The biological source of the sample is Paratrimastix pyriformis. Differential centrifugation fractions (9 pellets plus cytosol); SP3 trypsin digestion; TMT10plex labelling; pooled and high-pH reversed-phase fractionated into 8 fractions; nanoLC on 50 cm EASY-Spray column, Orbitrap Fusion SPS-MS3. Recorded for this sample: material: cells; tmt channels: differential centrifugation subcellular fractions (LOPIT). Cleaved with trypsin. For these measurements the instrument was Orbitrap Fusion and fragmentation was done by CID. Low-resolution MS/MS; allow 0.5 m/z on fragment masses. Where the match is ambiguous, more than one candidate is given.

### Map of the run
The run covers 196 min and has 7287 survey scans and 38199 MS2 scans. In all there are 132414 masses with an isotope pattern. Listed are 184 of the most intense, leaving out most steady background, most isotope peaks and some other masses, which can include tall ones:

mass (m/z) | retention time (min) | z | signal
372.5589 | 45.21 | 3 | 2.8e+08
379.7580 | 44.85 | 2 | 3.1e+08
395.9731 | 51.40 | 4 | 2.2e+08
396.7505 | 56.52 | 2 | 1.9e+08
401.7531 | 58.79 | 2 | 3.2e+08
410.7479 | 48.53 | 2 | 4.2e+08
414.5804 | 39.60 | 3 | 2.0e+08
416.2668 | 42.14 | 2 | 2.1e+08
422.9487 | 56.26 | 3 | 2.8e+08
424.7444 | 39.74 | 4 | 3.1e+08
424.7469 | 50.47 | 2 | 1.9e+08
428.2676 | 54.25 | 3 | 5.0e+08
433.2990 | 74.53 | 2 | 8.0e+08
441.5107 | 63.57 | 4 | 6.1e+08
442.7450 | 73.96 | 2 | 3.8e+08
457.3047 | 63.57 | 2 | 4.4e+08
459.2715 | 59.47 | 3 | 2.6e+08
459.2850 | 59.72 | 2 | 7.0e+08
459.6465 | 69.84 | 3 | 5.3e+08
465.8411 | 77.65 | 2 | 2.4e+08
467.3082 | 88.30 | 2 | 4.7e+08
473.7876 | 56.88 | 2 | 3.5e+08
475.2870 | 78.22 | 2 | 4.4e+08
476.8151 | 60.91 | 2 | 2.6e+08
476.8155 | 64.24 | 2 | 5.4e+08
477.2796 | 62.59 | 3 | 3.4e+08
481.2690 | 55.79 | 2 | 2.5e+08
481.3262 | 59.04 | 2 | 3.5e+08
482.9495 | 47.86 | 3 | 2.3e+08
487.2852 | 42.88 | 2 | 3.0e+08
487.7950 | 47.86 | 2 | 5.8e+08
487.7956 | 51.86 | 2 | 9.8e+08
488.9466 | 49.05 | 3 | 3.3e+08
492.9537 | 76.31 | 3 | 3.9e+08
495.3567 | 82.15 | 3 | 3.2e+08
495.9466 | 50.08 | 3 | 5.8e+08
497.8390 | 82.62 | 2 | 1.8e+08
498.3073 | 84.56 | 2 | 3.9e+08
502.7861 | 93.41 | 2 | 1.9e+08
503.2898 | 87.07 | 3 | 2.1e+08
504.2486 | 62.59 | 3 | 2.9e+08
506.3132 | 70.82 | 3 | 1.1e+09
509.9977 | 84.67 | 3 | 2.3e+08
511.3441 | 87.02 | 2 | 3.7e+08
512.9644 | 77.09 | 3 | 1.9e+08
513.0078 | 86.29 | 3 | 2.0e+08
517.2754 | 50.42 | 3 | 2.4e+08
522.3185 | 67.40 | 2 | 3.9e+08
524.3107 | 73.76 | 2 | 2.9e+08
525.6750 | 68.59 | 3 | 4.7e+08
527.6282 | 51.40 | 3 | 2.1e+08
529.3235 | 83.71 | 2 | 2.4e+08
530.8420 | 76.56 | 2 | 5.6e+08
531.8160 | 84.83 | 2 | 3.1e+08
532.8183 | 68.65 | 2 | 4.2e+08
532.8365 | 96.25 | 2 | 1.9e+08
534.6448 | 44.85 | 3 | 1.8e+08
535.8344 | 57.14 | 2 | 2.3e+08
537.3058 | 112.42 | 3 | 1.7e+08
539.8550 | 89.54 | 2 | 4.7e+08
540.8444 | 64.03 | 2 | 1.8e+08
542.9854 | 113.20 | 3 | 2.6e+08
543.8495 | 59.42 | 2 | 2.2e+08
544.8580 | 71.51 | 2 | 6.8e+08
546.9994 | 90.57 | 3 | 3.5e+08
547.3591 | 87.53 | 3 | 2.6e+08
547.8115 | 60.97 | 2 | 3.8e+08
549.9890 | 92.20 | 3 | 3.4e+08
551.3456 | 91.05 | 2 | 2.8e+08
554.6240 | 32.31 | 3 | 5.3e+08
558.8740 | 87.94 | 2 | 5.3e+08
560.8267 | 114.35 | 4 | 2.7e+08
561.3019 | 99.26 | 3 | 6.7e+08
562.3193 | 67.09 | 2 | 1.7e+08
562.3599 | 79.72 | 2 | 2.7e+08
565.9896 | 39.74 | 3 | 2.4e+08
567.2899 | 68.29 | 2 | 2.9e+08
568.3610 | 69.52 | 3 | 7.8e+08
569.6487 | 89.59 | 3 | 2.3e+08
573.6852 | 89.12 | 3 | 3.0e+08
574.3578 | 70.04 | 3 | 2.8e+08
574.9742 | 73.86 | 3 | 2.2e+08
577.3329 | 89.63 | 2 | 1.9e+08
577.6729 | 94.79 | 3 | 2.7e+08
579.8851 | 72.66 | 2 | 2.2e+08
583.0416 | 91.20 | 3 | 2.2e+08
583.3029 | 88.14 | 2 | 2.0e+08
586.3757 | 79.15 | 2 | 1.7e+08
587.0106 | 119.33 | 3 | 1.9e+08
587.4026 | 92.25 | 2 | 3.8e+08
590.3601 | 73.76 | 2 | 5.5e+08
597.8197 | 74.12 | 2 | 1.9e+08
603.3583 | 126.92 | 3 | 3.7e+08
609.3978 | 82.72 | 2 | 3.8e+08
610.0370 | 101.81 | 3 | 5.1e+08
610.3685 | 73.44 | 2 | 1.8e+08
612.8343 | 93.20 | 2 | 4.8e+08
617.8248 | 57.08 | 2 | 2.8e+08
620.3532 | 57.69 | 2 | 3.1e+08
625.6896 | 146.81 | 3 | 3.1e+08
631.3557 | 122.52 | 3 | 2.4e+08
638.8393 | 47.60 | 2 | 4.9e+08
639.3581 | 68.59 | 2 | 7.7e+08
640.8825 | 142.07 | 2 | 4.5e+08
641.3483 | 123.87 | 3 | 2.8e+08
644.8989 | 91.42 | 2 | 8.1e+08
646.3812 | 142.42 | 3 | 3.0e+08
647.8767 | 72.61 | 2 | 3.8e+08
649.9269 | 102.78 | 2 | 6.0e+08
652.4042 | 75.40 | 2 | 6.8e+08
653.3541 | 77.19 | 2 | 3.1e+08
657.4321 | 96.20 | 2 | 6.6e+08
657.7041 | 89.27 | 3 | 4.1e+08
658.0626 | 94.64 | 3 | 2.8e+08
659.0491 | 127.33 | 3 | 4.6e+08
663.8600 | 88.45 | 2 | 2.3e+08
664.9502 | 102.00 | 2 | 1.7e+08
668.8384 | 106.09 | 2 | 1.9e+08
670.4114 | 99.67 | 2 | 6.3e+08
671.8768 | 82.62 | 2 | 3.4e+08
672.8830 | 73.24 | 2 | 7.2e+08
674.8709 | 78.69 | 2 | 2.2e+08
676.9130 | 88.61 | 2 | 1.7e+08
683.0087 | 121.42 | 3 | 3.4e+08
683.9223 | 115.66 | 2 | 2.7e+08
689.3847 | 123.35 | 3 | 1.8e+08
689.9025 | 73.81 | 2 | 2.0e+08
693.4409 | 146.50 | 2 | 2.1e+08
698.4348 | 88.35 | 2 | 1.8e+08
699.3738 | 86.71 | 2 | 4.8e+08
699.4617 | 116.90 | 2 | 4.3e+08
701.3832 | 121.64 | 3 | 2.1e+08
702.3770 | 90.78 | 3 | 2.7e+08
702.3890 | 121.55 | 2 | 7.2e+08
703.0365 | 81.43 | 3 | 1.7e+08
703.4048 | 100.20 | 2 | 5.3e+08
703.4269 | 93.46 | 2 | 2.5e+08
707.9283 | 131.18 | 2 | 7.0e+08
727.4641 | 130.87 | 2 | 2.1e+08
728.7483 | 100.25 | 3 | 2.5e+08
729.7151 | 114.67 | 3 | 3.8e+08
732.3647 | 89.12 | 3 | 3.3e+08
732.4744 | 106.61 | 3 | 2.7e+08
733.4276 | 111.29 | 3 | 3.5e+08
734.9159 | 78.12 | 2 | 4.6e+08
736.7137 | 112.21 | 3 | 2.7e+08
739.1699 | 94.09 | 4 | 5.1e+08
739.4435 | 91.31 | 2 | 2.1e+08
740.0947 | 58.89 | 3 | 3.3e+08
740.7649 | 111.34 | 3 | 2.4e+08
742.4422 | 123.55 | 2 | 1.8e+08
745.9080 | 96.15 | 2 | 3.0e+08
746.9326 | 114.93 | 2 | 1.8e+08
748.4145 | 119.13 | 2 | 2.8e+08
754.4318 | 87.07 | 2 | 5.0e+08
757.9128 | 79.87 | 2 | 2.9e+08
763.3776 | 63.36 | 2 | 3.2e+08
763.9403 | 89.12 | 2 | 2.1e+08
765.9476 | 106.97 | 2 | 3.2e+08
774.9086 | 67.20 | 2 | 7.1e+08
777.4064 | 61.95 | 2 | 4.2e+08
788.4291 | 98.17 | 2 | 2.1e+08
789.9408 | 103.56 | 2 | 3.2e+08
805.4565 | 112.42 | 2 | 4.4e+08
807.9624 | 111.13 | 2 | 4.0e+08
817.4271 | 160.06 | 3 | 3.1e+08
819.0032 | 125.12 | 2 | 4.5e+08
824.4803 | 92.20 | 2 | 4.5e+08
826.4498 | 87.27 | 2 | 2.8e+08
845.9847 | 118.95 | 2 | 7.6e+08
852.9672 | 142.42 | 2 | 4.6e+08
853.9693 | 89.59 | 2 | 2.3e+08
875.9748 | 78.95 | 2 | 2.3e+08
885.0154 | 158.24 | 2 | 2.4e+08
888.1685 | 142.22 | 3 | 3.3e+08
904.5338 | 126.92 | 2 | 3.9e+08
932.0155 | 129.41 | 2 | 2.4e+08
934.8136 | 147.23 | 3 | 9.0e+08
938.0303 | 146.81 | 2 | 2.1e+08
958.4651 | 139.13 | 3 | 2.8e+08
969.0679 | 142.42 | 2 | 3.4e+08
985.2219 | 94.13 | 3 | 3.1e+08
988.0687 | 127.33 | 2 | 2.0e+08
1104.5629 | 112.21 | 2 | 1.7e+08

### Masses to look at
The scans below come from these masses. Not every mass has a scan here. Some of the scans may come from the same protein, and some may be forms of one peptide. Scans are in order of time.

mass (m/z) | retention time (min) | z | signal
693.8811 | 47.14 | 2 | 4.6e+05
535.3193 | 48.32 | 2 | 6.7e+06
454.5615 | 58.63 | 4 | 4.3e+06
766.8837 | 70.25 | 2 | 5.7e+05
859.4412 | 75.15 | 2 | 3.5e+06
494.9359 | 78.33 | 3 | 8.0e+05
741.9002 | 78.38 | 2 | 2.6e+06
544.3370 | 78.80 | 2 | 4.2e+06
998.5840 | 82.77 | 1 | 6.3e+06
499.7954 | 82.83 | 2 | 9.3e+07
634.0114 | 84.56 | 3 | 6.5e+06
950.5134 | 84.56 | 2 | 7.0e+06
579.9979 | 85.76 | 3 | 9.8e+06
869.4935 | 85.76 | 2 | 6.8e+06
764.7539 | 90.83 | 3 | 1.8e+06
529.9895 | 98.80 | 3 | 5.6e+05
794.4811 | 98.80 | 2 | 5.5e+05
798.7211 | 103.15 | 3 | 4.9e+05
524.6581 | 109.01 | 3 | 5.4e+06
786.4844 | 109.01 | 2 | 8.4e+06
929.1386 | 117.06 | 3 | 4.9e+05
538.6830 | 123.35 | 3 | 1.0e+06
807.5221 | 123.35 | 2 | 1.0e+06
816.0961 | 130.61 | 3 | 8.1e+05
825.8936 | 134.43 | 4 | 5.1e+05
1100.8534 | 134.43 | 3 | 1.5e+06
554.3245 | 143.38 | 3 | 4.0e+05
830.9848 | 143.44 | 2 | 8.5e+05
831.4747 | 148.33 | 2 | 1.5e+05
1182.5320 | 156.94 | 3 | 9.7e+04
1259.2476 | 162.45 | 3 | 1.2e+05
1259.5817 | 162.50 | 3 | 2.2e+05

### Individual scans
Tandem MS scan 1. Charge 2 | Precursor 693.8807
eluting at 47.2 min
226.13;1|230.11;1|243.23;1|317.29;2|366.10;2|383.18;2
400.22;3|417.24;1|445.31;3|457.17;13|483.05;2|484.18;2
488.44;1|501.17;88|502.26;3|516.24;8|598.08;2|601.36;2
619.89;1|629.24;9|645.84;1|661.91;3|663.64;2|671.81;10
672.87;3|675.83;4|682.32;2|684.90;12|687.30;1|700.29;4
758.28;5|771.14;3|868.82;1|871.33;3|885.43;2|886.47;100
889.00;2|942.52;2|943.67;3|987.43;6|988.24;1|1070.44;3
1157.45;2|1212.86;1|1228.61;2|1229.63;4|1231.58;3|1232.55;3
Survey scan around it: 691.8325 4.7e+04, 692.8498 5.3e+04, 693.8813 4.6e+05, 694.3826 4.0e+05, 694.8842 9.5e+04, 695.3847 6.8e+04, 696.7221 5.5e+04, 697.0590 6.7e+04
Peak labels:
400.22,y3
501.17,y4
758.28,y7
871.33,y8
942.52,y9
1070.44,y10
445.31,b2
516.24,b3
629.24,b4
700.29,b5
886.47,b7
987.43,b8
484.18,y4-NH3
682.32,b5-H2O
601.36,a4
684.90,precursor-H2O 2+
502.26,y4 isotope
988.24,b8 isotope
Shortlist: {"(tmt)-SQAIAADTPQR": "secure, 99%"}
Protein: ODAD1 central coiled coil region domain-containing protein (PAPYR_2210, A0ABQ8UTX8)

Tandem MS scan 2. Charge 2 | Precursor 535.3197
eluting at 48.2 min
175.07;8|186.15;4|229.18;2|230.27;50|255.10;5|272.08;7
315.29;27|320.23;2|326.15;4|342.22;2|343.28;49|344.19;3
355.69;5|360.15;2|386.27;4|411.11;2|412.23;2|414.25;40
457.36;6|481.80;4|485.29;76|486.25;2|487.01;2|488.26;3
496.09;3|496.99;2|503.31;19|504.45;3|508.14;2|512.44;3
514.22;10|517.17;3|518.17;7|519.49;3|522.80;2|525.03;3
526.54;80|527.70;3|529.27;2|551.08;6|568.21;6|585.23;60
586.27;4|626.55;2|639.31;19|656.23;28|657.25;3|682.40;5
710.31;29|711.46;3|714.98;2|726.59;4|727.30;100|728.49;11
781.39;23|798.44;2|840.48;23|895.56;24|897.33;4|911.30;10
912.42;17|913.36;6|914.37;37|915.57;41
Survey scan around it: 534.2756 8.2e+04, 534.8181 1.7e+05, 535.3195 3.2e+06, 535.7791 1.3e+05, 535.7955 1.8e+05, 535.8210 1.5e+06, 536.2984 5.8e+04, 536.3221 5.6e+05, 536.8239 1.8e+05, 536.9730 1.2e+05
Peak labels:
175.07,y1
360.15,y3
488.26,y5
585.23,y6
656.23,y7
727.30,y8
343.28,b1
414.25,b2
485.29,b3
639.31,b5
781.39,b7
895.56,b8
272.08,y2-NH3
568.21,y6-NH3
315.29,a1
386.27,a2
457.36,a3
682.40,a6
710.31,b6 or y8-NH3
526.54,precursor-H2O 2+
486.25,b3 isotope
586.27,y6 isotope
657.25,y7 isotope
728.49,y8 isotope
Shortlist: {"(tmt)-IAAPGAANR": "secure, 99%"}
Protein: protein-tyrosine-phosphatase (PAPYR_3246, A0ABQ8UN49)

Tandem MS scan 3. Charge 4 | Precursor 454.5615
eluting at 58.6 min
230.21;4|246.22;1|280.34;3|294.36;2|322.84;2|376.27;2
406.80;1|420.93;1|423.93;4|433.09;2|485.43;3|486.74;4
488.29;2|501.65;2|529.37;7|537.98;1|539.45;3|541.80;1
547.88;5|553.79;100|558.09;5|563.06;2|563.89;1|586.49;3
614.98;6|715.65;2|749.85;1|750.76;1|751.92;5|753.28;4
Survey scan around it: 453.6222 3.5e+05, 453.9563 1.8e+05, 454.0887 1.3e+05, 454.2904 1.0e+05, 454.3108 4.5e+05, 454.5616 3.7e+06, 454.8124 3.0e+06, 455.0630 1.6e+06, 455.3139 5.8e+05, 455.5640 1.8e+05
Peak labels:
423.93,y3 2+
488.29,y4 2+
586.49,y6 2+
614.98,y7 2+
294.36,b1 2+
485.43,b5 2+
Shortlist: {"(tmt)-K(tmt)GPVEIK(tmt)K(tmt)": "probable, 90%"}
Protein: Thiol-disulfide oxidoreductase ResA (PAPYR_6216, A0ABQ8UIR7)

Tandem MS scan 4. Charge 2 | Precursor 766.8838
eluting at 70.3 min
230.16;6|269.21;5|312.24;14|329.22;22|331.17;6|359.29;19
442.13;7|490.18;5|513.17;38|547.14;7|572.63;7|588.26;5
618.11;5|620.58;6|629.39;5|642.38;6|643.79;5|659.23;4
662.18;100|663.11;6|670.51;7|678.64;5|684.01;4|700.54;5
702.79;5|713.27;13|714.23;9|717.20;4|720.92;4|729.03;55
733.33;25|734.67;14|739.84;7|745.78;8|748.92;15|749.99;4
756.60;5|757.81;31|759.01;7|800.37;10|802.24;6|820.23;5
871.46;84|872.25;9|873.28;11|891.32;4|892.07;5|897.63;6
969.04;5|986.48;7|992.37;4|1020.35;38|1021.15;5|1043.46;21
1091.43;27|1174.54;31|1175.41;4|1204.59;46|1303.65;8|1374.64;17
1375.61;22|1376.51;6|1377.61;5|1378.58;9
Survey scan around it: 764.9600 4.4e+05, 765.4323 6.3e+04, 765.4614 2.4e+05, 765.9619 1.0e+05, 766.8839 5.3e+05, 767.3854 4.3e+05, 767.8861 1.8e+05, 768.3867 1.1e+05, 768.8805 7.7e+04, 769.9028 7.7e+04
Peak labels:
329.22,y3
442.13,y4
513.17,y5
642.38,y6
713.27,y7
800.37,y8
871.46,y9
986.48,y10
1043.46,y11
1174.54,y12
359.29,b1
490.18,b2
547.14,b3
662.18,b4
733.33,b5
820.23,b6
891.32,b7
1020.35,b8
1091.43,b9
1204.59,b10
312.24,y3-NH3
802.24,b6-H2O
873.28,b7-H2O
331.17,a1
992.37,a8
757.81,precursor-H2O 2+
663.11,b4 isotope
1021.15,b8 isotope
1175.41,y12 isotope
Shortlist: {"(tmt)-EMGDASAEALPGR": "secure, 99%"}
Protein: DnaJ shv (PAPYR_5254, A0ABQ8UJH6)

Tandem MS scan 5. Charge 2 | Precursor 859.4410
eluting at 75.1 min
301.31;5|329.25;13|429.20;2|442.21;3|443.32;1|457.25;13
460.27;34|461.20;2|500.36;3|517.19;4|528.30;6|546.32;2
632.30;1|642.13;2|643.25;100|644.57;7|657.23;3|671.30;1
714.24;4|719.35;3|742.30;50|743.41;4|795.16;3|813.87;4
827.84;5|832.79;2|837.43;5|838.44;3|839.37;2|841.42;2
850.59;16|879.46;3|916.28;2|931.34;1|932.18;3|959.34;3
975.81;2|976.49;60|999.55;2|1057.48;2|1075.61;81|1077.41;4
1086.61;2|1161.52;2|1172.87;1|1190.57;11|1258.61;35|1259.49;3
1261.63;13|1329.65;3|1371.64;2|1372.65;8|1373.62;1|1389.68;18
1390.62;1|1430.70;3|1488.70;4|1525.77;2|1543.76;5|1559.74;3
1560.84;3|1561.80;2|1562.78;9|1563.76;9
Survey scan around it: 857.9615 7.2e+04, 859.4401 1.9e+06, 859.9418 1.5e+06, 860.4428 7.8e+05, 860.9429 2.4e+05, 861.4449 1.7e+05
Peak labels:
460.27,y4
719.35,y7
879.46,y8
976.49,y9
1075.61,y10
1190.57,y11
1261.63,y12
1389.68,y13
329.25,b1
457.25,b2
528.30,b3
643.25,b4
742.30,b5
999.55,b7
1086.61,b8
1258.61,b10
1329.65,b11
1430.70,b12
1543.76,b13
442.21,y4-H2O
1057.48,y10-H2O
1371.64,y13-H2O
1372.65,y13-NH3
1525.77,b13-H2O
301.31,a1
500.36,a3
850.59,precursor-H2O 2+
461.20,y4 isotope
743.41,b5 isotope
1259.49,b10 isotope
1373.62,y13-NH3 isotope
1390.62,y13 isotope
Shortlist: {"(tmt)-VQADVPC(cam)SGDATLR": "secure, 99%"}
Protein: protein-tyrosine-phosphatase (PAPYR_3246, A0ABQ8UN49)

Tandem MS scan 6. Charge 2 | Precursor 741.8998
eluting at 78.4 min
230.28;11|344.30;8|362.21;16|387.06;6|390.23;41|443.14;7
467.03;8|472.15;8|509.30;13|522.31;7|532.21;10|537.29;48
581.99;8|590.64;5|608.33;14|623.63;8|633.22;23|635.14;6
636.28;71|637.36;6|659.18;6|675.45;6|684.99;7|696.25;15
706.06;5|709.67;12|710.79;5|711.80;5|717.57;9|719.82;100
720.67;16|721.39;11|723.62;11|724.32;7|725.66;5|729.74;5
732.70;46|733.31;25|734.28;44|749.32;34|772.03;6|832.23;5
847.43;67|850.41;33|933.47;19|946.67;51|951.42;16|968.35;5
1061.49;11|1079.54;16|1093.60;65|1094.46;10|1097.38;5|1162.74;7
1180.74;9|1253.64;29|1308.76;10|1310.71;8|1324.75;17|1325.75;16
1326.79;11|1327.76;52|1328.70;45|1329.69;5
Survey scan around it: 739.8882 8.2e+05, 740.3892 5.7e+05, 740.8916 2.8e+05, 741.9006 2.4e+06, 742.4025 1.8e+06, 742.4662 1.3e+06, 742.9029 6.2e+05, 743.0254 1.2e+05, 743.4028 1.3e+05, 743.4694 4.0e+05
Peak labels:
532.21,y4
633.22,y5
734.28,y6
847.43,y7
946.67,y8
1093.60,y9
390.23,b1
537.29,b2
636.28,b3
749.32,b4
850.41,b5
951.42,b6
1079.54,b7
1180.74,b8
1308.76,b9
387.06,y3-NH3
832.23,b5-H2O
933.47,b6-H2O
1061.49,b7-H2O
1162.74,b8-H2O
362.21,a1
509.30,a2
608.33,a3
721.39,a4
732.70,precursor-H2O 2+
637.36,b3 isotope
1094.46,y9 isotope
Shortlist: {"(tmt)-C(cam)FVLTTQTQR": "secure, 99%"}
Protein: protein-tyrosine-phosphatase (PAPYR_3246, A0ABQ8UN49)

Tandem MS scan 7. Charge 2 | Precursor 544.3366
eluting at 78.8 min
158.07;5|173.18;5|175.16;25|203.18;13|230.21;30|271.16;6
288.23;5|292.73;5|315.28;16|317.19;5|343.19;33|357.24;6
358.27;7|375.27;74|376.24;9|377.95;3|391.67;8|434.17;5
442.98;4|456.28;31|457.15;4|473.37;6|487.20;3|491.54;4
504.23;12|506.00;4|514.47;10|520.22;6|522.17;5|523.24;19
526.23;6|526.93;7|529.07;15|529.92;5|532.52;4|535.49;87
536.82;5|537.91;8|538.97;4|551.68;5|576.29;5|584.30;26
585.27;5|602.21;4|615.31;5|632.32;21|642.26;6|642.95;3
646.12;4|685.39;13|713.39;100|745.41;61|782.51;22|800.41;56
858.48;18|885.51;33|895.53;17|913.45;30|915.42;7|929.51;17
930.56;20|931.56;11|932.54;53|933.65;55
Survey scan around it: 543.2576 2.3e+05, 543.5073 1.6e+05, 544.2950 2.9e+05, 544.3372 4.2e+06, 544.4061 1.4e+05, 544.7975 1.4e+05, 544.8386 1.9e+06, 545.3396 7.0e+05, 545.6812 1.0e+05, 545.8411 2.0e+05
Peak labels:
175.16,y1
288.23,y2
375.27,y3
504.23,y4
632.32,y5
745.41,y6
343.19,b1
456.28,b2
584.30,b3
713.39,b4
800.41,b5
913.45,b6
158.07,y1-NH3
271.16,y2-NH3
357.24,y3-H2O
487.20,y4-NH3
615.31,y5-NH3
782.51,b5-H2O
895.53,b6-H2O
315.28,a1
685.39,a4
535.49,precursor-H2O 2+
376.24,y3 isotope
457.15,b2 isotope
585.27,b3 isotope
Shortlist: {"(tmt)-LLQESLR": "secure, 99%"}
Protein: protein-tyrosine-phosphatase (PAPYR_3246, A0ABQ8UN49)

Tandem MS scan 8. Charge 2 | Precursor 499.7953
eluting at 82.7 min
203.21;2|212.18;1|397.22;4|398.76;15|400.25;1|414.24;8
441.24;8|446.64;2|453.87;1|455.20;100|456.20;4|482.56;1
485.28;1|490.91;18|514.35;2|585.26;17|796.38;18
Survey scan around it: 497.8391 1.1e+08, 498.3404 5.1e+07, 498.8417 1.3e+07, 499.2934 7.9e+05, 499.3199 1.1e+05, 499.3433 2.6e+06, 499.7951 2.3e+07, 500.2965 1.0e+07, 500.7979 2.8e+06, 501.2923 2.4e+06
Peak labels:
203.21,y2
414.24,y4
400.25,b2
514.35,b3
585.26,b4
796.38,b6
397.22,y4-NH3
490.91,precursor-H2O 2+
Shortlist: {"(tmt)-AVNAPNLA": "secure, 99%"}
Protein: Thiol-disulfide oxidoreductase ResA (PAPYR_6216, A0ABQ8UIR7)

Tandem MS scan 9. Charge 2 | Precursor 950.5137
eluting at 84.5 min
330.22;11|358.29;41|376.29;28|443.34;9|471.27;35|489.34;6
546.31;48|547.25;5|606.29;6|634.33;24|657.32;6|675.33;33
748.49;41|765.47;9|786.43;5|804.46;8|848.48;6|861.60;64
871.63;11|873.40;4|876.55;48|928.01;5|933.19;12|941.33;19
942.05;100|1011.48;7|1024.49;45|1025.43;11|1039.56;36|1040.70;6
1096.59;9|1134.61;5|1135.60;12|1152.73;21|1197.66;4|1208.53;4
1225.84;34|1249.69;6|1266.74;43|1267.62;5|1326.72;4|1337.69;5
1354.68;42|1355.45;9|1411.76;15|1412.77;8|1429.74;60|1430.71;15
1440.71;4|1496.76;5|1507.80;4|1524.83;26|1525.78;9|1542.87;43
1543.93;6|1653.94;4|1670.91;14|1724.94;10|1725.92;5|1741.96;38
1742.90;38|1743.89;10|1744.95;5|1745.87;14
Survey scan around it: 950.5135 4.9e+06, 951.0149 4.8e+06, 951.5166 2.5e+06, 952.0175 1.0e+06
Peak labels:
376.29,y1
489.34,y2
546.31,y3
675.33,y4
804.46,y5
861.60,y6
1024.49,y7
1152.73,y8
1266.74,y9
1429.74,y10
1542.87,y11
358.29,b1
471.27,b2
748.49,b4
876.55,b5
1039.56,b6
1096.59,b7
1225.84,b8
1354.68,b9
1411.76,b10
1524.83,b11
786.43,y5-H2O
1134.61,y8-H2O
1135.60,y8-NH3
1249.69,y9-NH3
1208.53,b8-NH3
1337.69,b9-NH3
1507.80,b11-NH3
330.22,a1
443.34,a2
606.29,a3
848.48,a5
1197.66,a8
1326.72,a9
1496.76,a11
634.33,b3 or y9 2+
941.33,precursor-H2O 2+
547.25,y3 isotope
1025.43,y7 isotope
1040.70,b6 isotope
1267.62,y9 isotope
1430.71,y10 isotope
1525.78,b11 isotope
1543.93,y11 isotope
Shortlist: {"(tmt)-QIYNQYGEEGLK(tmt)": "secure, 99%"}
Protein: DnaJ shv (PAPYR_5254, A0ABQ8UJH6)

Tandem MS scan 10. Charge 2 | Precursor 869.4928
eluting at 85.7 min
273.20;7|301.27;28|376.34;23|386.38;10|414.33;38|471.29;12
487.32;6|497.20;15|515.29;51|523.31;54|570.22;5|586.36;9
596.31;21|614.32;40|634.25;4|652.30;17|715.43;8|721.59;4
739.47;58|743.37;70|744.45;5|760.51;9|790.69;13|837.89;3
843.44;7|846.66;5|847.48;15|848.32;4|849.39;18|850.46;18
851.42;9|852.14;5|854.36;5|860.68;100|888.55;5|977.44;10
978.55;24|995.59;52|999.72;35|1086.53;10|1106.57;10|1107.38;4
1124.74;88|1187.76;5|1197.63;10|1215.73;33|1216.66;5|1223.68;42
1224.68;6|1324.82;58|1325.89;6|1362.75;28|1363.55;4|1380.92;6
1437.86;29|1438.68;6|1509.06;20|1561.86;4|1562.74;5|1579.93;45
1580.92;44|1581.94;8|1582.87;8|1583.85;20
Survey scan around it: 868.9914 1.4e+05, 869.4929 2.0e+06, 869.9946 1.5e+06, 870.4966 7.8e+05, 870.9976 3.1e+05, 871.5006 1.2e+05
Peak labels:
376.34,y1
523.31,y2
652.30,y3
739.47,y4
995.59,y6
1124.74,y7
1223.68,y8
1324.82,y9
1437.86,y10
301.27,b1
414.33,b2
515.29,b3
614.32,b4
743.37,b5
999.72,b7
1086.53,b8
1215.73,b9
1362.75,b10
721.59,y4-H2O
850.46,y5-NH3
978.55,y6-NH3
1106.57,y7-H2O
596.31,b4-H2O
1197.63,b9-H2O
273.20,a1
386.38,a2
487.32,a3
586.36,a4
1187.76,a9
860.68,precursor-H2O 2+
744.45,b5 isotope
851.42,y5-NH3 isotope
1107.38,y7-H2O isotope
1216.66,b9 isotope
1224.68,y8 isotope
1325.89,y9 isotope
1363.55,b10 isotope
1438.68,y10 isotope
Shortlist: {"(tmt)-ALTVEQQSEFK(tmt)": "secure, 99%"}
Protein: DnaJ shv (PAPYR_5254, A0ABQ8UJH6)

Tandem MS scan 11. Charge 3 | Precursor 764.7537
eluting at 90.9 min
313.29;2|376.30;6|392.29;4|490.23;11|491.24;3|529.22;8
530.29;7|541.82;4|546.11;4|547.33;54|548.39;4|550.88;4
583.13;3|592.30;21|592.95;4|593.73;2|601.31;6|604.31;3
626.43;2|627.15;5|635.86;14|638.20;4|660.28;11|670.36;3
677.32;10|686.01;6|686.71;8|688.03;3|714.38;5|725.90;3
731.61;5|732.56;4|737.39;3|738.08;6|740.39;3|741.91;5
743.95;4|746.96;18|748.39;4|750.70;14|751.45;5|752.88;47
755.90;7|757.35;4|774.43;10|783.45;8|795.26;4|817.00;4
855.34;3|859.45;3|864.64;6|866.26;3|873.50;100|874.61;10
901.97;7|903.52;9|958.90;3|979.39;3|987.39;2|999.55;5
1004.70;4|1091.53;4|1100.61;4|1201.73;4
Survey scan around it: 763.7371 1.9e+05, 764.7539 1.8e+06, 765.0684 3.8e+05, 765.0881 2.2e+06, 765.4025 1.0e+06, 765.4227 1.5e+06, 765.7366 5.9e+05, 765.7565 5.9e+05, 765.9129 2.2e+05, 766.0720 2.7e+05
Peak labels:
376.30,y1
490.23,y2
547.33,y3
660.28,y4
774.43,y5
903.52,y6
1091.53,y8
670.36,b5
783.45,b6
999.55,b8
1100.61,b9
550.88,b9 2+
1201.73,b10
601.31,b10 2+
817.00,b14 2+
873.50,b15 2+
901.97,b16 2+
592.30,b10-H2O 2+
635.86,b11-H2O 2+
491.24,y2 isotope
548.39,y3 isotope
Shortlist: {"(tmt)-VAQAALSETTSTENIGNK(tmt)": "secure, 99%"}
Protein: ODAD1 central coiled coil region domain-containing protein (PAPYR_2210, A0ABQ8UTX8)

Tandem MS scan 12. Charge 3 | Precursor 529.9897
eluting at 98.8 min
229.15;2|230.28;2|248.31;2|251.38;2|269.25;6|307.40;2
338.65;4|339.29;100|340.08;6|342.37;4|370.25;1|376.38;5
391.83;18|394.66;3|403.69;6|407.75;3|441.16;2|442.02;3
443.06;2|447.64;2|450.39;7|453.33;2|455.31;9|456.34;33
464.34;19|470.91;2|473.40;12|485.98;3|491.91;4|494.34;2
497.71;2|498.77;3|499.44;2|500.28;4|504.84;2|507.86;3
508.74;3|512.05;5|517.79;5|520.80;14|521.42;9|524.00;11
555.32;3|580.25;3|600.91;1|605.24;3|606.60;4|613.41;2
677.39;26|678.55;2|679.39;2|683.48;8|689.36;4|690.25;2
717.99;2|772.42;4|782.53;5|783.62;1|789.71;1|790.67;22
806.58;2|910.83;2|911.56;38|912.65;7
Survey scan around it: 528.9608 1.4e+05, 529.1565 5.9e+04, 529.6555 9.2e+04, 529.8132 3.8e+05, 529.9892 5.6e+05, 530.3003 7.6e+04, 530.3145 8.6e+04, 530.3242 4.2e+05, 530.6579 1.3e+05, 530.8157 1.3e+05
Peak labels:
376.38,y1
580.25,y3
677.39,y4
339.29,y4 2+
403.69,y5 2+
555.32,b3
683.48,b4
782.53,b5
391.83,b5 2+
911.56,b6
504.84,b7 2+
456.34,b2 or b6 2+
524.00,precursor-H2O 3+
678.55,y4 isotope
783.62,b5 isotope
912.65,b6 isotope
Shortlist: {"(tmt)-LLVQVEPGM(ox)K(tmt)": "secure, 99%"}
Protein: DnaJ shv (PAPYR_5254, A0ABQ8UJH6)

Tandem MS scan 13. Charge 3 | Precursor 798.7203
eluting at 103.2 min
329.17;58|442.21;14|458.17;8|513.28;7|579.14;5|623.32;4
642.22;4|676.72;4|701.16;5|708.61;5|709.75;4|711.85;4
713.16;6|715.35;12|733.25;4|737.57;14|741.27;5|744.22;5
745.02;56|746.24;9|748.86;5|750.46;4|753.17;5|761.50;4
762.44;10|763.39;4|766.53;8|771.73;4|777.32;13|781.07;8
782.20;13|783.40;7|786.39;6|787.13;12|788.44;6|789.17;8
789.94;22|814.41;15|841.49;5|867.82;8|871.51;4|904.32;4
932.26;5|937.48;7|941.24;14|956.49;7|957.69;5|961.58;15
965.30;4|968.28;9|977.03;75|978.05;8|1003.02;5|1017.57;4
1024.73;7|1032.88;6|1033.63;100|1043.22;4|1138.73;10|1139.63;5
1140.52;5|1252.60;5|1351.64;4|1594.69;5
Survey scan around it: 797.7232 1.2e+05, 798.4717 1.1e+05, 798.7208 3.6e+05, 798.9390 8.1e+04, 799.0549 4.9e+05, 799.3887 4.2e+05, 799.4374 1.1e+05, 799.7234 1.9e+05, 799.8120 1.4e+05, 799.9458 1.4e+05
Against scan 4, this peptide measures about 861.39 Da heavier. The peaks in common include scan 4's y3, y4, y5, y6 and y9. Moved by the same mass: that scan's b2 to 1351.64 (b10 here), b5 to 1594.69 (b13 here).
Peak labels:
329.17,y3
442.21,y4
513.28,y5
642.22,y6
871.51,y9
715.35,b5
814.41,b6
1351.64,b10
762.44,b12 2+
1594.69,b13
841.49,b14 2+
941.24,b16 2+
977.03,b17 2+
1033.63,b18 2+
789.17,b13-H2O 2+
867.82,b15-H2O 2+
786.39,a6
961.58,y18 2+ or b7
Shortlist: {"(tmt)-AGDEIVFNEM(ox)GDASAEALPGR": "secure, 99%"}
Protein: DnaJ shv (PAPYR_5254, A0ABQ8UJH6)

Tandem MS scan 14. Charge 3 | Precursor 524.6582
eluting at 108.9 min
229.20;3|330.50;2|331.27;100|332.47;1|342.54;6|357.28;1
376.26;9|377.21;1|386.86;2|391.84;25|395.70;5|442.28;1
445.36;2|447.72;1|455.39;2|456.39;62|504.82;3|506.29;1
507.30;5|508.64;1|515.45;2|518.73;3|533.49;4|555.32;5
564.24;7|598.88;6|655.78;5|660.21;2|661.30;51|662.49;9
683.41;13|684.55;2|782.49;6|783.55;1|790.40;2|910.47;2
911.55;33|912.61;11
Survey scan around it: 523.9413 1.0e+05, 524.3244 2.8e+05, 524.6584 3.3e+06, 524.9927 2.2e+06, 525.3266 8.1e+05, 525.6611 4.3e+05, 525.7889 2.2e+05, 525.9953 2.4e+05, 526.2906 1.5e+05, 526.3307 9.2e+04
Compared with scan 12, this peptide measures about 15.99 Da lighter. The peaks in common include that scan's b3, b4, b5, b5 2+, b6, b7 2+ and y1. Shifted by that mass, divided by the ion's charge: scan 12's y3 to 564.24, y4 to 661.30, y4 2+ to 331.27, y5 2+ to 395.70.
Peak labels:
376.26,y1
507.30,y2
564.24,y3
661.30,y4
331.27,y4 2+
790.40,y5
395.70,y5 2+
555.32,b3
683.41,b4
782.49,b5
391.84,b5 2+
911.55,b6
504.82,b7 2+
533.49,b8 2+
598.88,b9 2+
456.39,b6 2+ or b2
518.73,precursor-H2O 3+
377.21,y1 isotope
662.49,y4 isotope
684.55,b4 isotope
783.55,b5 isotope
912.61,b6 isotope
Shortlist: {"(tmt)-LLVQVEPGMK(tmt)": "secure, 99%"}
Protein: DnaJ shv (PAPYR_5254, A0ABQ8UJH6)

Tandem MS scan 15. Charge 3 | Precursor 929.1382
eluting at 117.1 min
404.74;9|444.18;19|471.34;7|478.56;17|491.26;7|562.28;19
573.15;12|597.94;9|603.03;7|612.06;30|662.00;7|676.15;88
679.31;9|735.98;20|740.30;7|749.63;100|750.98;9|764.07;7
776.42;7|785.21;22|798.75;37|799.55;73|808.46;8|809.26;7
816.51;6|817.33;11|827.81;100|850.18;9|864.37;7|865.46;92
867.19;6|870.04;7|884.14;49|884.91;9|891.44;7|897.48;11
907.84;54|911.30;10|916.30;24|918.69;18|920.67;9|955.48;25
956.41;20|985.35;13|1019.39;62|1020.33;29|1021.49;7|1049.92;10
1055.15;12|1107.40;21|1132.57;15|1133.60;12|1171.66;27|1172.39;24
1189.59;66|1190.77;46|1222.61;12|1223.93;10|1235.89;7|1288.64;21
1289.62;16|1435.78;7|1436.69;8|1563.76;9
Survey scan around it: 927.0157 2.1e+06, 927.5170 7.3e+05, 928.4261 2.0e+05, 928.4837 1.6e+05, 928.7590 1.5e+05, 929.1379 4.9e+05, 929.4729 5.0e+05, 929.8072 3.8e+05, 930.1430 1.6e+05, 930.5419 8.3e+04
Peak labels:
444.18,y4
573.15,y5
817.33,y7
1019.39,y9
1132.57,y10
1189.59,y11
1288.64,y12
1435.78,y13
1563.76,y14
867.19,y16 2+
916.30,y17 2+
471.34,b2
679.31,b4
808.46,b5
404.74,b5 2+
955.48,b6
478.56,b6 2+
562.28,b8 2+
1222.61,b9
612.06,b9 2+
676.15,b10 2+
749.63,b11 2+
798.75,b12 2+
827.81,b13 2+
884.14,b14 2+
985.35,b16 2+
1049.92,b17 2+
1107.40,b18 2+
1171.66,b19 2+
740.30,b11-H2O 2+
918.69,b15-H2O 2+
1020.33,y9 isotope
1133.60,y10 isotope
1190.77,y11 isotope
1289.62,y12 isotope
1436.69,y13 isotope
Shortlist: {"(tmt)-QLAHEFPAVQFVGISDEDEPTAR": "secure, 99%"}
Protein: Thiol-disulfide oxidoreductase ResA (PAPYR_6216, A0ABQ8UIR7)

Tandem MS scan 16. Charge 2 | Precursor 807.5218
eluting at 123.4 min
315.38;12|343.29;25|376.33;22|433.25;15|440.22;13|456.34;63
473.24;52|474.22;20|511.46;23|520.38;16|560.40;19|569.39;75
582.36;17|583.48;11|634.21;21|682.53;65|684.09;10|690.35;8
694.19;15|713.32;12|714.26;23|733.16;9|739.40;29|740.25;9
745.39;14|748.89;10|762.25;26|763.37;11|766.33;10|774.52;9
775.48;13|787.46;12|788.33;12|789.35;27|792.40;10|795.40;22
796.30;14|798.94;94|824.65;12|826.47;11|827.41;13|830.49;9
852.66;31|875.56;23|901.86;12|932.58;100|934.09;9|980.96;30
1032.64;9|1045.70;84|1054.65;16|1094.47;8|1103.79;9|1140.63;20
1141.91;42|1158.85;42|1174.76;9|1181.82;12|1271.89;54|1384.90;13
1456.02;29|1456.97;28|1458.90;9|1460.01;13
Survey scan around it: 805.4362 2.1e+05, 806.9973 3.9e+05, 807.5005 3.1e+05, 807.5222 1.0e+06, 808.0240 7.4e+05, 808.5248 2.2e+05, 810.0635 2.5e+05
Peak labels:
376.33,y1
433.25,y2
520.38,y3
875.56,y6
932.58,y7
1045.70,y8
1158.85,y9
1271.89,y10
343.29,b1
456.34,b2
569.39,b3
682.53,b4
852.66,b6
1181.82,b9
315.38,a1
824.65,a6
798.94,precursor-H2O 2+
Shortlist: {"(tmt)-ILILGLQNSGK(tmt)": "secure, 99%"}
Protein: Guanine exchange factor for Rac 30 (PAPYR_3064, A0ABQ8UPQ0)

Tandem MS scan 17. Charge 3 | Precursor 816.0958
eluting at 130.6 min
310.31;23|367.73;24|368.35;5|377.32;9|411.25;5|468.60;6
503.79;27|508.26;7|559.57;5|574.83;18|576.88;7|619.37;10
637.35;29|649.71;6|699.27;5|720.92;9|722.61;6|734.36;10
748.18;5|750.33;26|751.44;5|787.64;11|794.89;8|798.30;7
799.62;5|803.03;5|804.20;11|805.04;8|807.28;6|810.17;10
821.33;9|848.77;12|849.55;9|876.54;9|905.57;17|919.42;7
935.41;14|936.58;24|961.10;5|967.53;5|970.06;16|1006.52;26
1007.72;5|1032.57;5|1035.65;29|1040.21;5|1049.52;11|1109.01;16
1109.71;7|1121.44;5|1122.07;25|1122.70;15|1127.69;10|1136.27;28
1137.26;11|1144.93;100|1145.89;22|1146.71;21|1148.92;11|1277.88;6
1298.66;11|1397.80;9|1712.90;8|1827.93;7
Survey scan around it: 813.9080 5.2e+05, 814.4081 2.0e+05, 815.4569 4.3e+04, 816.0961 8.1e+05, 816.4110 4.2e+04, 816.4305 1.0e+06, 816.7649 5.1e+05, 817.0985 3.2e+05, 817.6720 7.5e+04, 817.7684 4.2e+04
Peak labels:
619.37,y3
310.31,y3 2+
734.36,y4
367.73,y4 2+
936.58,y6
1049.52,y7
574.83,y8 2+
1277.88,y9
720.92,y10 2+
970.06,y15 2+
1035.65,y16 2+
377.32,b1
508.26,b2
637.35,b3
750.33,b4
821.33,b5
411.25,b5 2+
935.41,b6
1006.52,b7
503.79,b7 2+
1298.66,b9
649.71,b9 2+
1397.80,b10
699.27,b10 2+
799.62,b12 2+
1712.90,b13
1827.93,b14
919.42,y6-NH3
1032.57,y7-NH3
961.10,y15-H2O 2+
1127.69,b16-H2O 2+
905.57,y14 2+ or b14-H2O 2+
810.17,precursor-H2O 3+
751.44,b4 isotope
Shortlist: {"(tmt)-FMEIANAYEVLSDDSK(tmt)R": "secure, 99%"}
Protein: DnaJ shv (PAPYR_5254, A0ABQ8UJH6)

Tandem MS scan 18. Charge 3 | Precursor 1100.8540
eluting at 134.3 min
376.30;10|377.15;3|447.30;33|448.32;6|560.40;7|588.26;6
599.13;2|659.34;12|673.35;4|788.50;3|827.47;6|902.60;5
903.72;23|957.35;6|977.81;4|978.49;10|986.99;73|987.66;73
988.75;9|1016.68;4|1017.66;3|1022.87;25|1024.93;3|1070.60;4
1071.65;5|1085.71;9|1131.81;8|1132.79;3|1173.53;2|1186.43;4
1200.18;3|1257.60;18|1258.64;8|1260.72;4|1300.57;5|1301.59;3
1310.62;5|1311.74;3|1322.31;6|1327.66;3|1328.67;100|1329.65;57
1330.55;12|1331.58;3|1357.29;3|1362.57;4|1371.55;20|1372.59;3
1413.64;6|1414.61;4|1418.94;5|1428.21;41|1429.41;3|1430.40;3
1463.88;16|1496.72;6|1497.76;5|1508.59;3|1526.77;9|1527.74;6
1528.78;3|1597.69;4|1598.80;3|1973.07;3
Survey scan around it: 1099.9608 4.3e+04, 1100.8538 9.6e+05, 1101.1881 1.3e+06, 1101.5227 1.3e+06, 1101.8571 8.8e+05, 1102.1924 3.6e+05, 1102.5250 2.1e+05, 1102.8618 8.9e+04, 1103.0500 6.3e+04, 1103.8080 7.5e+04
Peak labels:
376.30,y1
447.30,y2
788.50,y5
903.72,y6
1016.68,y7
1131.81,y8
1260.72,y9
1973.07,y16
986.99,y16 2+
1022.87,y17 2+
1357.29,y24 2+
588.26,b3
659.34,b4
827.47,b6
1071.65,b8
1186.43,b9
1257.60,b10
1328.67,b11
1496.72,b13
1085.71,b19 2+
1371.55,b24 2+
1310.62,b11-H2O
377.15,y1 isotope
448.32,y2 isotope
1017.66,y7 isotope
1132.79,y8 isotope
1258.64,b10 isotope
1311.74,b11-H2O isotope
1329.65,b11 isotope
1497.76,b13 isotope
Shortlist: {"(tmt)-WGDAPAEDDAAPAGEDENEDIDDLIAK(tmt)": "secure, 99%"}
Protein: THUMP domain-containing protein (PAPYR_1522, A0ABQ8URU2)

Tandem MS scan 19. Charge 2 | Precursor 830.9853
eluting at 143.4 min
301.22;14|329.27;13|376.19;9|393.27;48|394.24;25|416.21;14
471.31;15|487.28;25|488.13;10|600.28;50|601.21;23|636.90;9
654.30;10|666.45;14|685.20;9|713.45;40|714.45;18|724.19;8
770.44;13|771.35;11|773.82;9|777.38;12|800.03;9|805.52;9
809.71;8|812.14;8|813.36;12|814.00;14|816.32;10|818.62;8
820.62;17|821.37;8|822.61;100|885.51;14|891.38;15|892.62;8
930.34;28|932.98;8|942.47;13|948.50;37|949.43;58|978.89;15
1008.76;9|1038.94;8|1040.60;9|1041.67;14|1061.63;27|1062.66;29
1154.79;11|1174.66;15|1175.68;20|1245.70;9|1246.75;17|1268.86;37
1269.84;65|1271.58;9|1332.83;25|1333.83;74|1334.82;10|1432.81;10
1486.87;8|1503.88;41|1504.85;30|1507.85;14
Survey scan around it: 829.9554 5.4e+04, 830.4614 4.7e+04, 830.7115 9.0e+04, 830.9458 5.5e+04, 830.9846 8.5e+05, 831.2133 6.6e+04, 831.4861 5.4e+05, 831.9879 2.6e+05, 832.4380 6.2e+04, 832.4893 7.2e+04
Peak labels:
393.27,y3
777.38,y7
891.38,y8
948.50,y9
1061.63,y10
1174.66,y11
1245.70,y12
1332.83,y13
329.27,b1
416.21,b2
487.28,b3
600.28,b4
713.45,b5
770.44,b6
1040.60,b9
1268.86,b11
1486.87,b13
376.19,y3-NH3
301.22,a1
488.13,b3 isotope
601.21,b4 isotope
714.45,b5 isotope
Shortlist: {"(tmt)-VSALLGNGVLDAFR": "secure, 99%"}
Protein: Guanine exchange factor for Rac 30 (PAPYR_3064, A0ABQ8UPQ0)

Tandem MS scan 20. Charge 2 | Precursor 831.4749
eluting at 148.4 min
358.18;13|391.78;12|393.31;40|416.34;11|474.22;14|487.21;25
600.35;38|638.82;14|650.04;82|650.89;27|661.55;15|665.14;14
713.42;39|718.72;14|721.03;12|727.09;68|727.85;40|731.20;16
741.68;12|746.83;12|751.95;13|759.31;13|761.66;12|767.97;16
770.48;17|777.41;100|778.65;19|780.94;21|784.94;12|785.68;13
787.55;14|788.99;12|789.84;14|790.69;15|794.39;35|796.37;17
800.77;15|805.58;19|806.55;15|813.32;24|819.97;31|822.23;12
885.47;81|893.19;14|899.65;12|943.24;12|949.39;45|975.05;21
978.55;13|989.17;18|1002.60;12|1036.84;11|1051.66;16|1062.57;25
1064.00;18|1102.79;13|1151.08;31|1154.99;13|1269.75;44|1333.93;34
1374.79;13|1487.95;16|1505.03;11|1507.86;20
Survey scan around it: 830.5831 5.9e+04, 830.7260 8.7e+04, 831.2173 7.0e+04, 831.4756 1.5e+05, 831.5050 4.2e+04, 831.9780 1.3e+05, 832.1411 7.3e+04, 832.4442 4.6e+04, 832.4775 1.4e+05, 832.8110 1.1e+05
Relative to scan 19, this peptide measures about 0.98 Da heavier. The peaks in common include that scan's b2, b3, b4, b5, b6, y3 and y7.
Peak labels:
393.31,y3
777.41,y7
949.39,y9
1062.57,y10
1333.93,y13
416.34,b2
487.21,b3
600.35,b4
713.42,b5
770.48,b6
885.47,b7
1269.75,b11
1487.95,b13
Shortlist: {"(tmt)-VSALLGN(deam)GVLDAFR": "secure, 99%"}
Protein: Guanine exchange factor for Rac 30 (PAPYR_3064, A0ABQ8UPQ0)

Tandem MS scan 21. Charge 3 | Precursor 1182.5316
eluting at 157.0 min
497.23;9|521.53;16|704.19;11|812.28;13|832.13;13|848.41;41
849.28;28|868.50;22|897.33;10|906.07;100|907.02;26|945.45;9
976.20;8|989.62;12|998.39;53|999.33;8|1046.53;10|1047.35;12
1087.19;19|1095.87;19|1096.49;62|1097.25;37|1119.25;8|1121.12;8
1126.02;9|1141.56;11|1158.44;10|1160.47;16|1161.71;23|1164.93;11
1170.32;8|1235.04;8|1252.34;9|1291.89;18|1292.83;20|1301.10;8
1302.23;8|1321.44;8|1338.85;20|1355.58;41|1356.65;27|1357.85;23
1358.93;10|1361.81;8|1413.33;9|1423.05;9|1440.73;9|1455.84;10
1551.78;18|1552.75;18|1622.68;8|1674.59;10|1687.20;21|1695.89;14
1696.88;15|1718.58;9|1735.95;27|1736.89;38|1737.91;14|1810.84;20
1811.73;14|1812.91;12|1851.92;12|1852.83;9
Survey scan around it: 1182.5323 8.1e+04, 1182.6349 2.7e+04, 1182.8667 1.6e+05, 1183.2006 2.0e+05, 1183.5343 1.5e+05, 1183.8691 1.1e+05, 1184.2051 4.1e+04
Peak labels:
521.53,y4
945.45,y7
1160.47,y9
1695.89,y14
848.41,y14 2+
1810.84,y15
906.07,y15 2+
998.39,y17 2+
1096.49,y19 2+
1235.04,y21 2+
1355.58,b12
1551.78,b14
1622.68,b15
812.28,b15 2+
1735.95,b16
868.50,b16 2+
1087.19,y19-H2O 2+
1119.25,b21-H2O 2+
1046.53,y8 or b20 2+
1356.65,b12 isotope
1552.75,b14 isotope
1696.88,y14 isotope
1811.73,y15 isotope
Shortlist: {"EFVEAQGANMDYPVAIDPSGYMNTNYFQAFR": "probable, 90%"}
Protein: Thiol-disulfide oxidoreductase ResA (PAPYR_6216, A0ABQ8UIR7)

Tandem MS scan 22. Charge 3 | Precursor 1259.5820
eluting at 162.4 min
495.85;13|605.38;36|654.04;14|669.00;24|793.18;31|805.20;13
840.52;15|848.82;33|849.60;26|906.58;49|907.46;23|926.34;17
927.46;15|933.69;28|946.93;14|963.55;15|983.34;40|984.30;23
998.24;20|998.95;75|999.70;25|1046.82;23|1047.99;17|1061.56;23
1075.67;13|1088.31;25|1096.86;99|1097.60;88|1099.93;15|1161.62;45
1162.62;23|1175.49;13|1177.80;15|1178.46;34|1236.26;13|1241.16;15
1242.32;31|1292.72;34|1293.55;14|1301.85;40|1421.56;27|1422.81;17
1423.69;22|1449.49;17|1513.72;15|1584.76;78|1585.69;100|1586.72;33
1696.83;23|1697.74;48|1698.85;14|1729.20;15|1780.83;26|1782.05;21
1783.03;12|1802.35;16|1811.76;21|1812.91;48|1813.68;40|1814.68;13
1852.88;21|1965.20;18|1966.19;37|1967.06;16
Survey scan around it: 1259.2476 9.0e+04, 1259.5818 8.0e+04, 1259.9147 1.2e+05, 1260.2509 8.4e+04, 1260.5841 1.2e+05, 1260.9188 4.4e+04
Peak labels:
1161.62,y9
1292.72,y10
1696.83,y14
848.82,y14 2+
1811.76,y15
906.58,y15 2+
998.95,y17 2+
1096.86,y19 2+
1178.46,y20 2+
605.38,b3
933.69,b6
495.85,b7 2+
1061.56,b8
1175.49,b9
654.04,b10 2+
1421.56,b11
1584.76,b12
1780.83,b14
926.34,b15 2+
1965.20,b16
983.34,b16 2+
1242.32,b21 2+
1162.62,y9 isotope
1293.55,y10 isotope
Shortlist: {"(tmt)-EFVEAQGANMDYPVAIDPSGYMN(deam)TNYFQAFR isolated at M+1": "uncertain, 40%", "(tmt)-EFVEAQGANMDYPVAIDPSGYMNTN(deam)YFQAFR isolated at M+1": "outside chance, 20%", "(tmt)-EFVEAQGANMDYPVAIDPSGYMNTNYFQ(deam)AFR isolated at M+1": "outside chance, 10%"}
Protein: Thiol-disulfide oxidoreductase ResA (PAPYR_6216, A0ABQ8UIR7), if the peptide is right

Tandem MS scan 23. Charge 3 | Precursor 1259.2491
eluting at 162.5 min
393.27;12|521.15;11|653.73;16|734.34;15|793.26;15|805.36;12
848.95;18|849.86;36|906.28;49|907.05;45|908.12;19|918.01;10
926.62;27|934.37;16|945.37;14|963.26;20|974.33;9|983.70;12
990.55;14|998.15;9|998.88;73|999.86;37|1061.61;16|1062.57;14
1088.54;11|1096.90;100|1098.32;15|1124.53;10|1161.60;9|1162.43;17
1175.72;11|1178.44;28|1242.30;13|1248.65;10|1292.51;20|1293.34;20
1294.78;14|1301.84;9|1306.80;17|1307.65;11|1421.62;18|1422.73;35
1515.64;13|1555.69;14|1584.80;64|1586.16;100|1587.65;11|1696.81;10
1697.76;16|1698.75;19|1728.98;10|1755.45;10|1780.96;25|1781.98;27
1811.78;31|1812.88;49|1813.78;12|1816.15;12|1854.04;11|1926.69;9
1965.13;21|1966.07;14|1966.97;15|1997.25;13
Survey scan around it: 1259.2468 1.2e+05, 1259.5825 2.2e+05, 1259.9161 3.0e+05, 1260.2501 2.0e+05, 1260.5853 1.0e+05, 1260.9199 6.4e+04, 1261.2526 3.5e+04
Against scan 21, the neutral mass is about 230.15 Da heavier. Recurring here: scan 21's y4, y7, y15 2+, y17 2+ and y19 2+. Moved by the same mass, divided by the ion's charge: scan 21's y14 2+ to 963.26 (y16 2+ here).
Peak labels:
393.27,y3
521.15,y4
945.37,y7
1161.60,y9
1292.51,y10
1696.81,y14
848.95,y14 2+
1811.78,y15
906.28,y15 2+
963.26,y16 2+
998.88,y17 2+
1096.90,y19 2+
1178.44,y20 2+
1586.16,y28 2+
734.34,b4
805.36,b5
990.55,b7
1061.61,b8
1175.72,b9
1306.80,b10
1421.62,b11
1584.80,b12
1780.96,b14
926.62,b15 2+
1965.13,b16
974.33,b16-H2O 2+
1293.34,y10 isotope
1307.65,b10 isotope
1781.98,b14 isotope
1966.07,b16 isotope
Shortlist: {"(tmt)-EFVEAQGANMDYPVAIDPSGYMN(deam)TNYFQAFR": "favoured, 75%", "(tmt)-EFVEAQGANMDYPVAIDPSGYMNTN(deam)YFQAFR": "outside chance, 15%"}
Localization is not certain.
Protein: Thiol-disulfide oxidoreductase ResA (PAPYR_6216, A0ABQ8UIR7)

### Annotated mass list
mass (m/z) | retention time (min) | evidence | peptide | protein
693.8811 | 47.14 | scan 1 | (tmt)-SQAIAADTPQR | ODAD1 central coiled coil region domain-containing protein (A0ABQ8UTX8)
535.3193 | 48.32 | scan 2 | (tmt)-IAAPGAANR | protein-tyrosine-phosphatase (A0ABQ8UN49)
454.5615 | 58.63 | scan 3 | (tmt)-K(tmt)GPVEIK(tmt)K(tmt) | Thiol-disulfide oxidoreductase ResA (A0ABQ8UIR7)
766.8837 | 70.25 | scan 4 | (tmt)-EMGDASAEALPGR | DnaJ shv (A0ABQ8UJH6)
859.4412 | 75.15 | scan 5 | (tmt)-VQADVPC(cam)SGDATLR | protein-tyrosine-phosphatase (A0ABQ8UN49)
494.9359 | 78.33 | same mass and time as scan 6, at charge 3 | (tmt)-C(cam)FVLTTQTQR | protein-tyrosine-phosphatase (A0ABQ8UN49)
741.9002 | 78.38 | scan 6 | (tmt)-C(cam)FVLTTQTQR | protein-tyrosine-phosphatase (A0ABQ8UN49)
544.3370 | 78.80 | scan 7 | (tmt)-LLQESLR | protein-tyrosine-phosphatase (A0ABQ8UN49)
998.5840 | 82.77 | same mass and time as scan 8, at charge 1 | (tmt)-AVNAPNLA | Thiol-disulfide oxidoreductase ResA (A0ABQ8UIR7)
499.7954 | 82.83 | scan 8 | (tmt)-AVNAPNLA | Thiol-disulfide oxidoreductase ResA (A0ABQ8UIR7)
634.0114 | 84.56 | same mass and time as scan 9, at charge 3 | (tmt)-QIYNQYGEEGLK(tmt) | DnaJ shv (A0ABQ8UJH6)
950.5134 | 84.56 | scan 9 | (tmt)-QIYNQYGEEGLK(tmt) | DnaJ shv (A0ABQ8UJH6)
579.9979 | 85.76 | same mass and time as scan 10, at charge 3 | (tmt)-ALTVEQQSEFK(tmt) | DnaJ shv (A0ABQ8UJH6)
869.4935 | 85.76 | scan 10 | (tmt)-ALTVEQQSEFK(tmt) | DnaJ shv (A0ABQ8UJH6)
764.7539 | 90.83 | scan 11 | (tmt)-VAQAALSETTSTENIGNK(tmt) | ODAD1 central coiled coil region domain-containing protein (A0ABQ8UTX8)
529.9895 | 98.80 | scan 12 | (tmt)-LLVQVEPGM(ox)K(tmt) | DnaJ shv (A0ABQ8UJH6)
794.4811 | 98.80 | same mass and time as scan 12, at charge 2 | (tmt)-LLVQVEPGM(ox)K(tmt) | DnaJ shv (A0ABQ8UJH6)
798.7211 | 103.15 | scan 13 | (tmt)-AGDEIVFNEM(ox)GDASAEALPGR | DnaJ shv (A0ABQ8UJH6)
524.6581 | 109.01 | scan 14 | (tmt)-LLVQVEPGMK(tmt) | DnaJ shv (A0ABQ8UJH6)
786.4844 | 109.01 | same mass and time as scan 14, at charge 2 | (tmt)-LLVQVEPGMK(tmt) | DnaJ shv (A0ABQ8UJH6)
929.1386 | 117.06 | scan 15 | (tmt)-QLAHEFPAVQFVGISDEDEPTAR | Thiol-disulfide oxidoreductase ResA (A0ABQ8UIR7)
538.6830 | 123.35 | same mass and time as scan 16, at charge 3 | (tmt)-ILILGLQNSGK(tmt) | Guanine exchange factor for Rac 30 (A0ABQ8UPQ0)
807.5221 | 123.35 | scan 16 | (tmt)-ILILGLQNSGK(tmt) | Guanine exchange factor for Rac 30 (A0ABQ8UPQ0)
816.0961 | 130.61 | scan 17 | (tmt)-FMEIANAYEVLSDDSK(tmt)R | DnaJ shv (A0ABQ8UJH6)
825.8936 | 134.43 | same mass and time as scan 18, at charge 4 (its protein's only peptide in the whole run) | (tmt)-WGDAPAEDDAAPAGEDENEDIDDLIAK(tmt) | THUMP domain-containing protein (A0ABQ8URU2) (rests on one peptide)
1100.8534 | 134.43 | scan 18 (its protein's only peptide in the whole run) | (tmt)-WGDAPAEDDAAPAGEDENEDIDDLIAK(tmt) | THUMP domain-containing protein (A0ABQ8URU2) (rests on one peptide)
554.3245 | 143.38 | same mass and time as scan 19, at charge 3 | (tmt)-VSALLGNGVLDAFR | Guanine exchange factor for Rac 30 (A0ABQ8UPQ0)
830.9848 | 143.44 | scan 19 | (tmt)-VSALLGNGVLDAFR | Guanine exchange factor for Rac 30 (A0ABQ8UPQ0)
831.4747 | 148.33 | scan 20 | (tmt)-VSALLGN(deam)GVLDAFR | Guanine exchange factor for Rac 30 (A0ABQ8UPQ0)
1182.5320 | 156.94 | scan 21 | EFVEAQGANMDYPVAIDPSGYMNTNYFQAFR | Thiol-disulfide oxidoreductase ResA (A0ABQ8UIR7)
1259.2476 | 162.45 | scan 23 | (tmt)-EFVEAQGANMDYPVAIDPSGYMN(deam)TNYFQAFR (site uncertain) | Thiol-disulfide oxidoreductase ResA (A0ABQ8UIR7)
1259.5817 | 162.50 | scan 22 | (tmt)-EFVEAQGANMDYPVAIDPSGYMN(deam)TNYFQAFR isolated at M+1 (only a guess) | Thiol-disulfide oxidoreductase ResA (A0ABQ8UIR7), if the peptide is right

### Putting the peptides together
- Scans 1 and 11: 2 peptides of ODAD1 central coiled coil region domain-containing protein (PAPYR_2210, A0ABQ8UTX8). These scans cover residues 148-158 and 380-397 of its 645 residues.
- Scans 2, 5, 6 and 7: 4 peptides of protein-tyrosine-phosphatase (PAPYR_3246, A0ABQ8UN49). These scans cover residues 814-823, 880-893, 1459-1467 and 1480-1486 of its 1615 residues.
- Scans 3, 8, 15, 21 and 23: 4 peptides of Thiol-disulfide oxidoreductase ResA (PAPYR_6216, A0ABQ8UIR7). These scans cover residues 137-144, 169-222 and 254-261 of its 877 residues. Scan 22 may belong here too.
- Scans 4, 9, 10, 12, 13, 14 and 17: 6 peptides of DnaJ shv (PAPYR_5254, A0ABQ8UJH6). These scans cover residues 59-87, 211-241 and 332-342 of its 349 residues.
- Scans 16, 19 and 20: 2 peptides of Guanine exchange factor for Rac 30 (PAPYR_3064, A0ABQ8UPQ0). These scans cover residues 12-22 and 162-175 of its 1560 residues.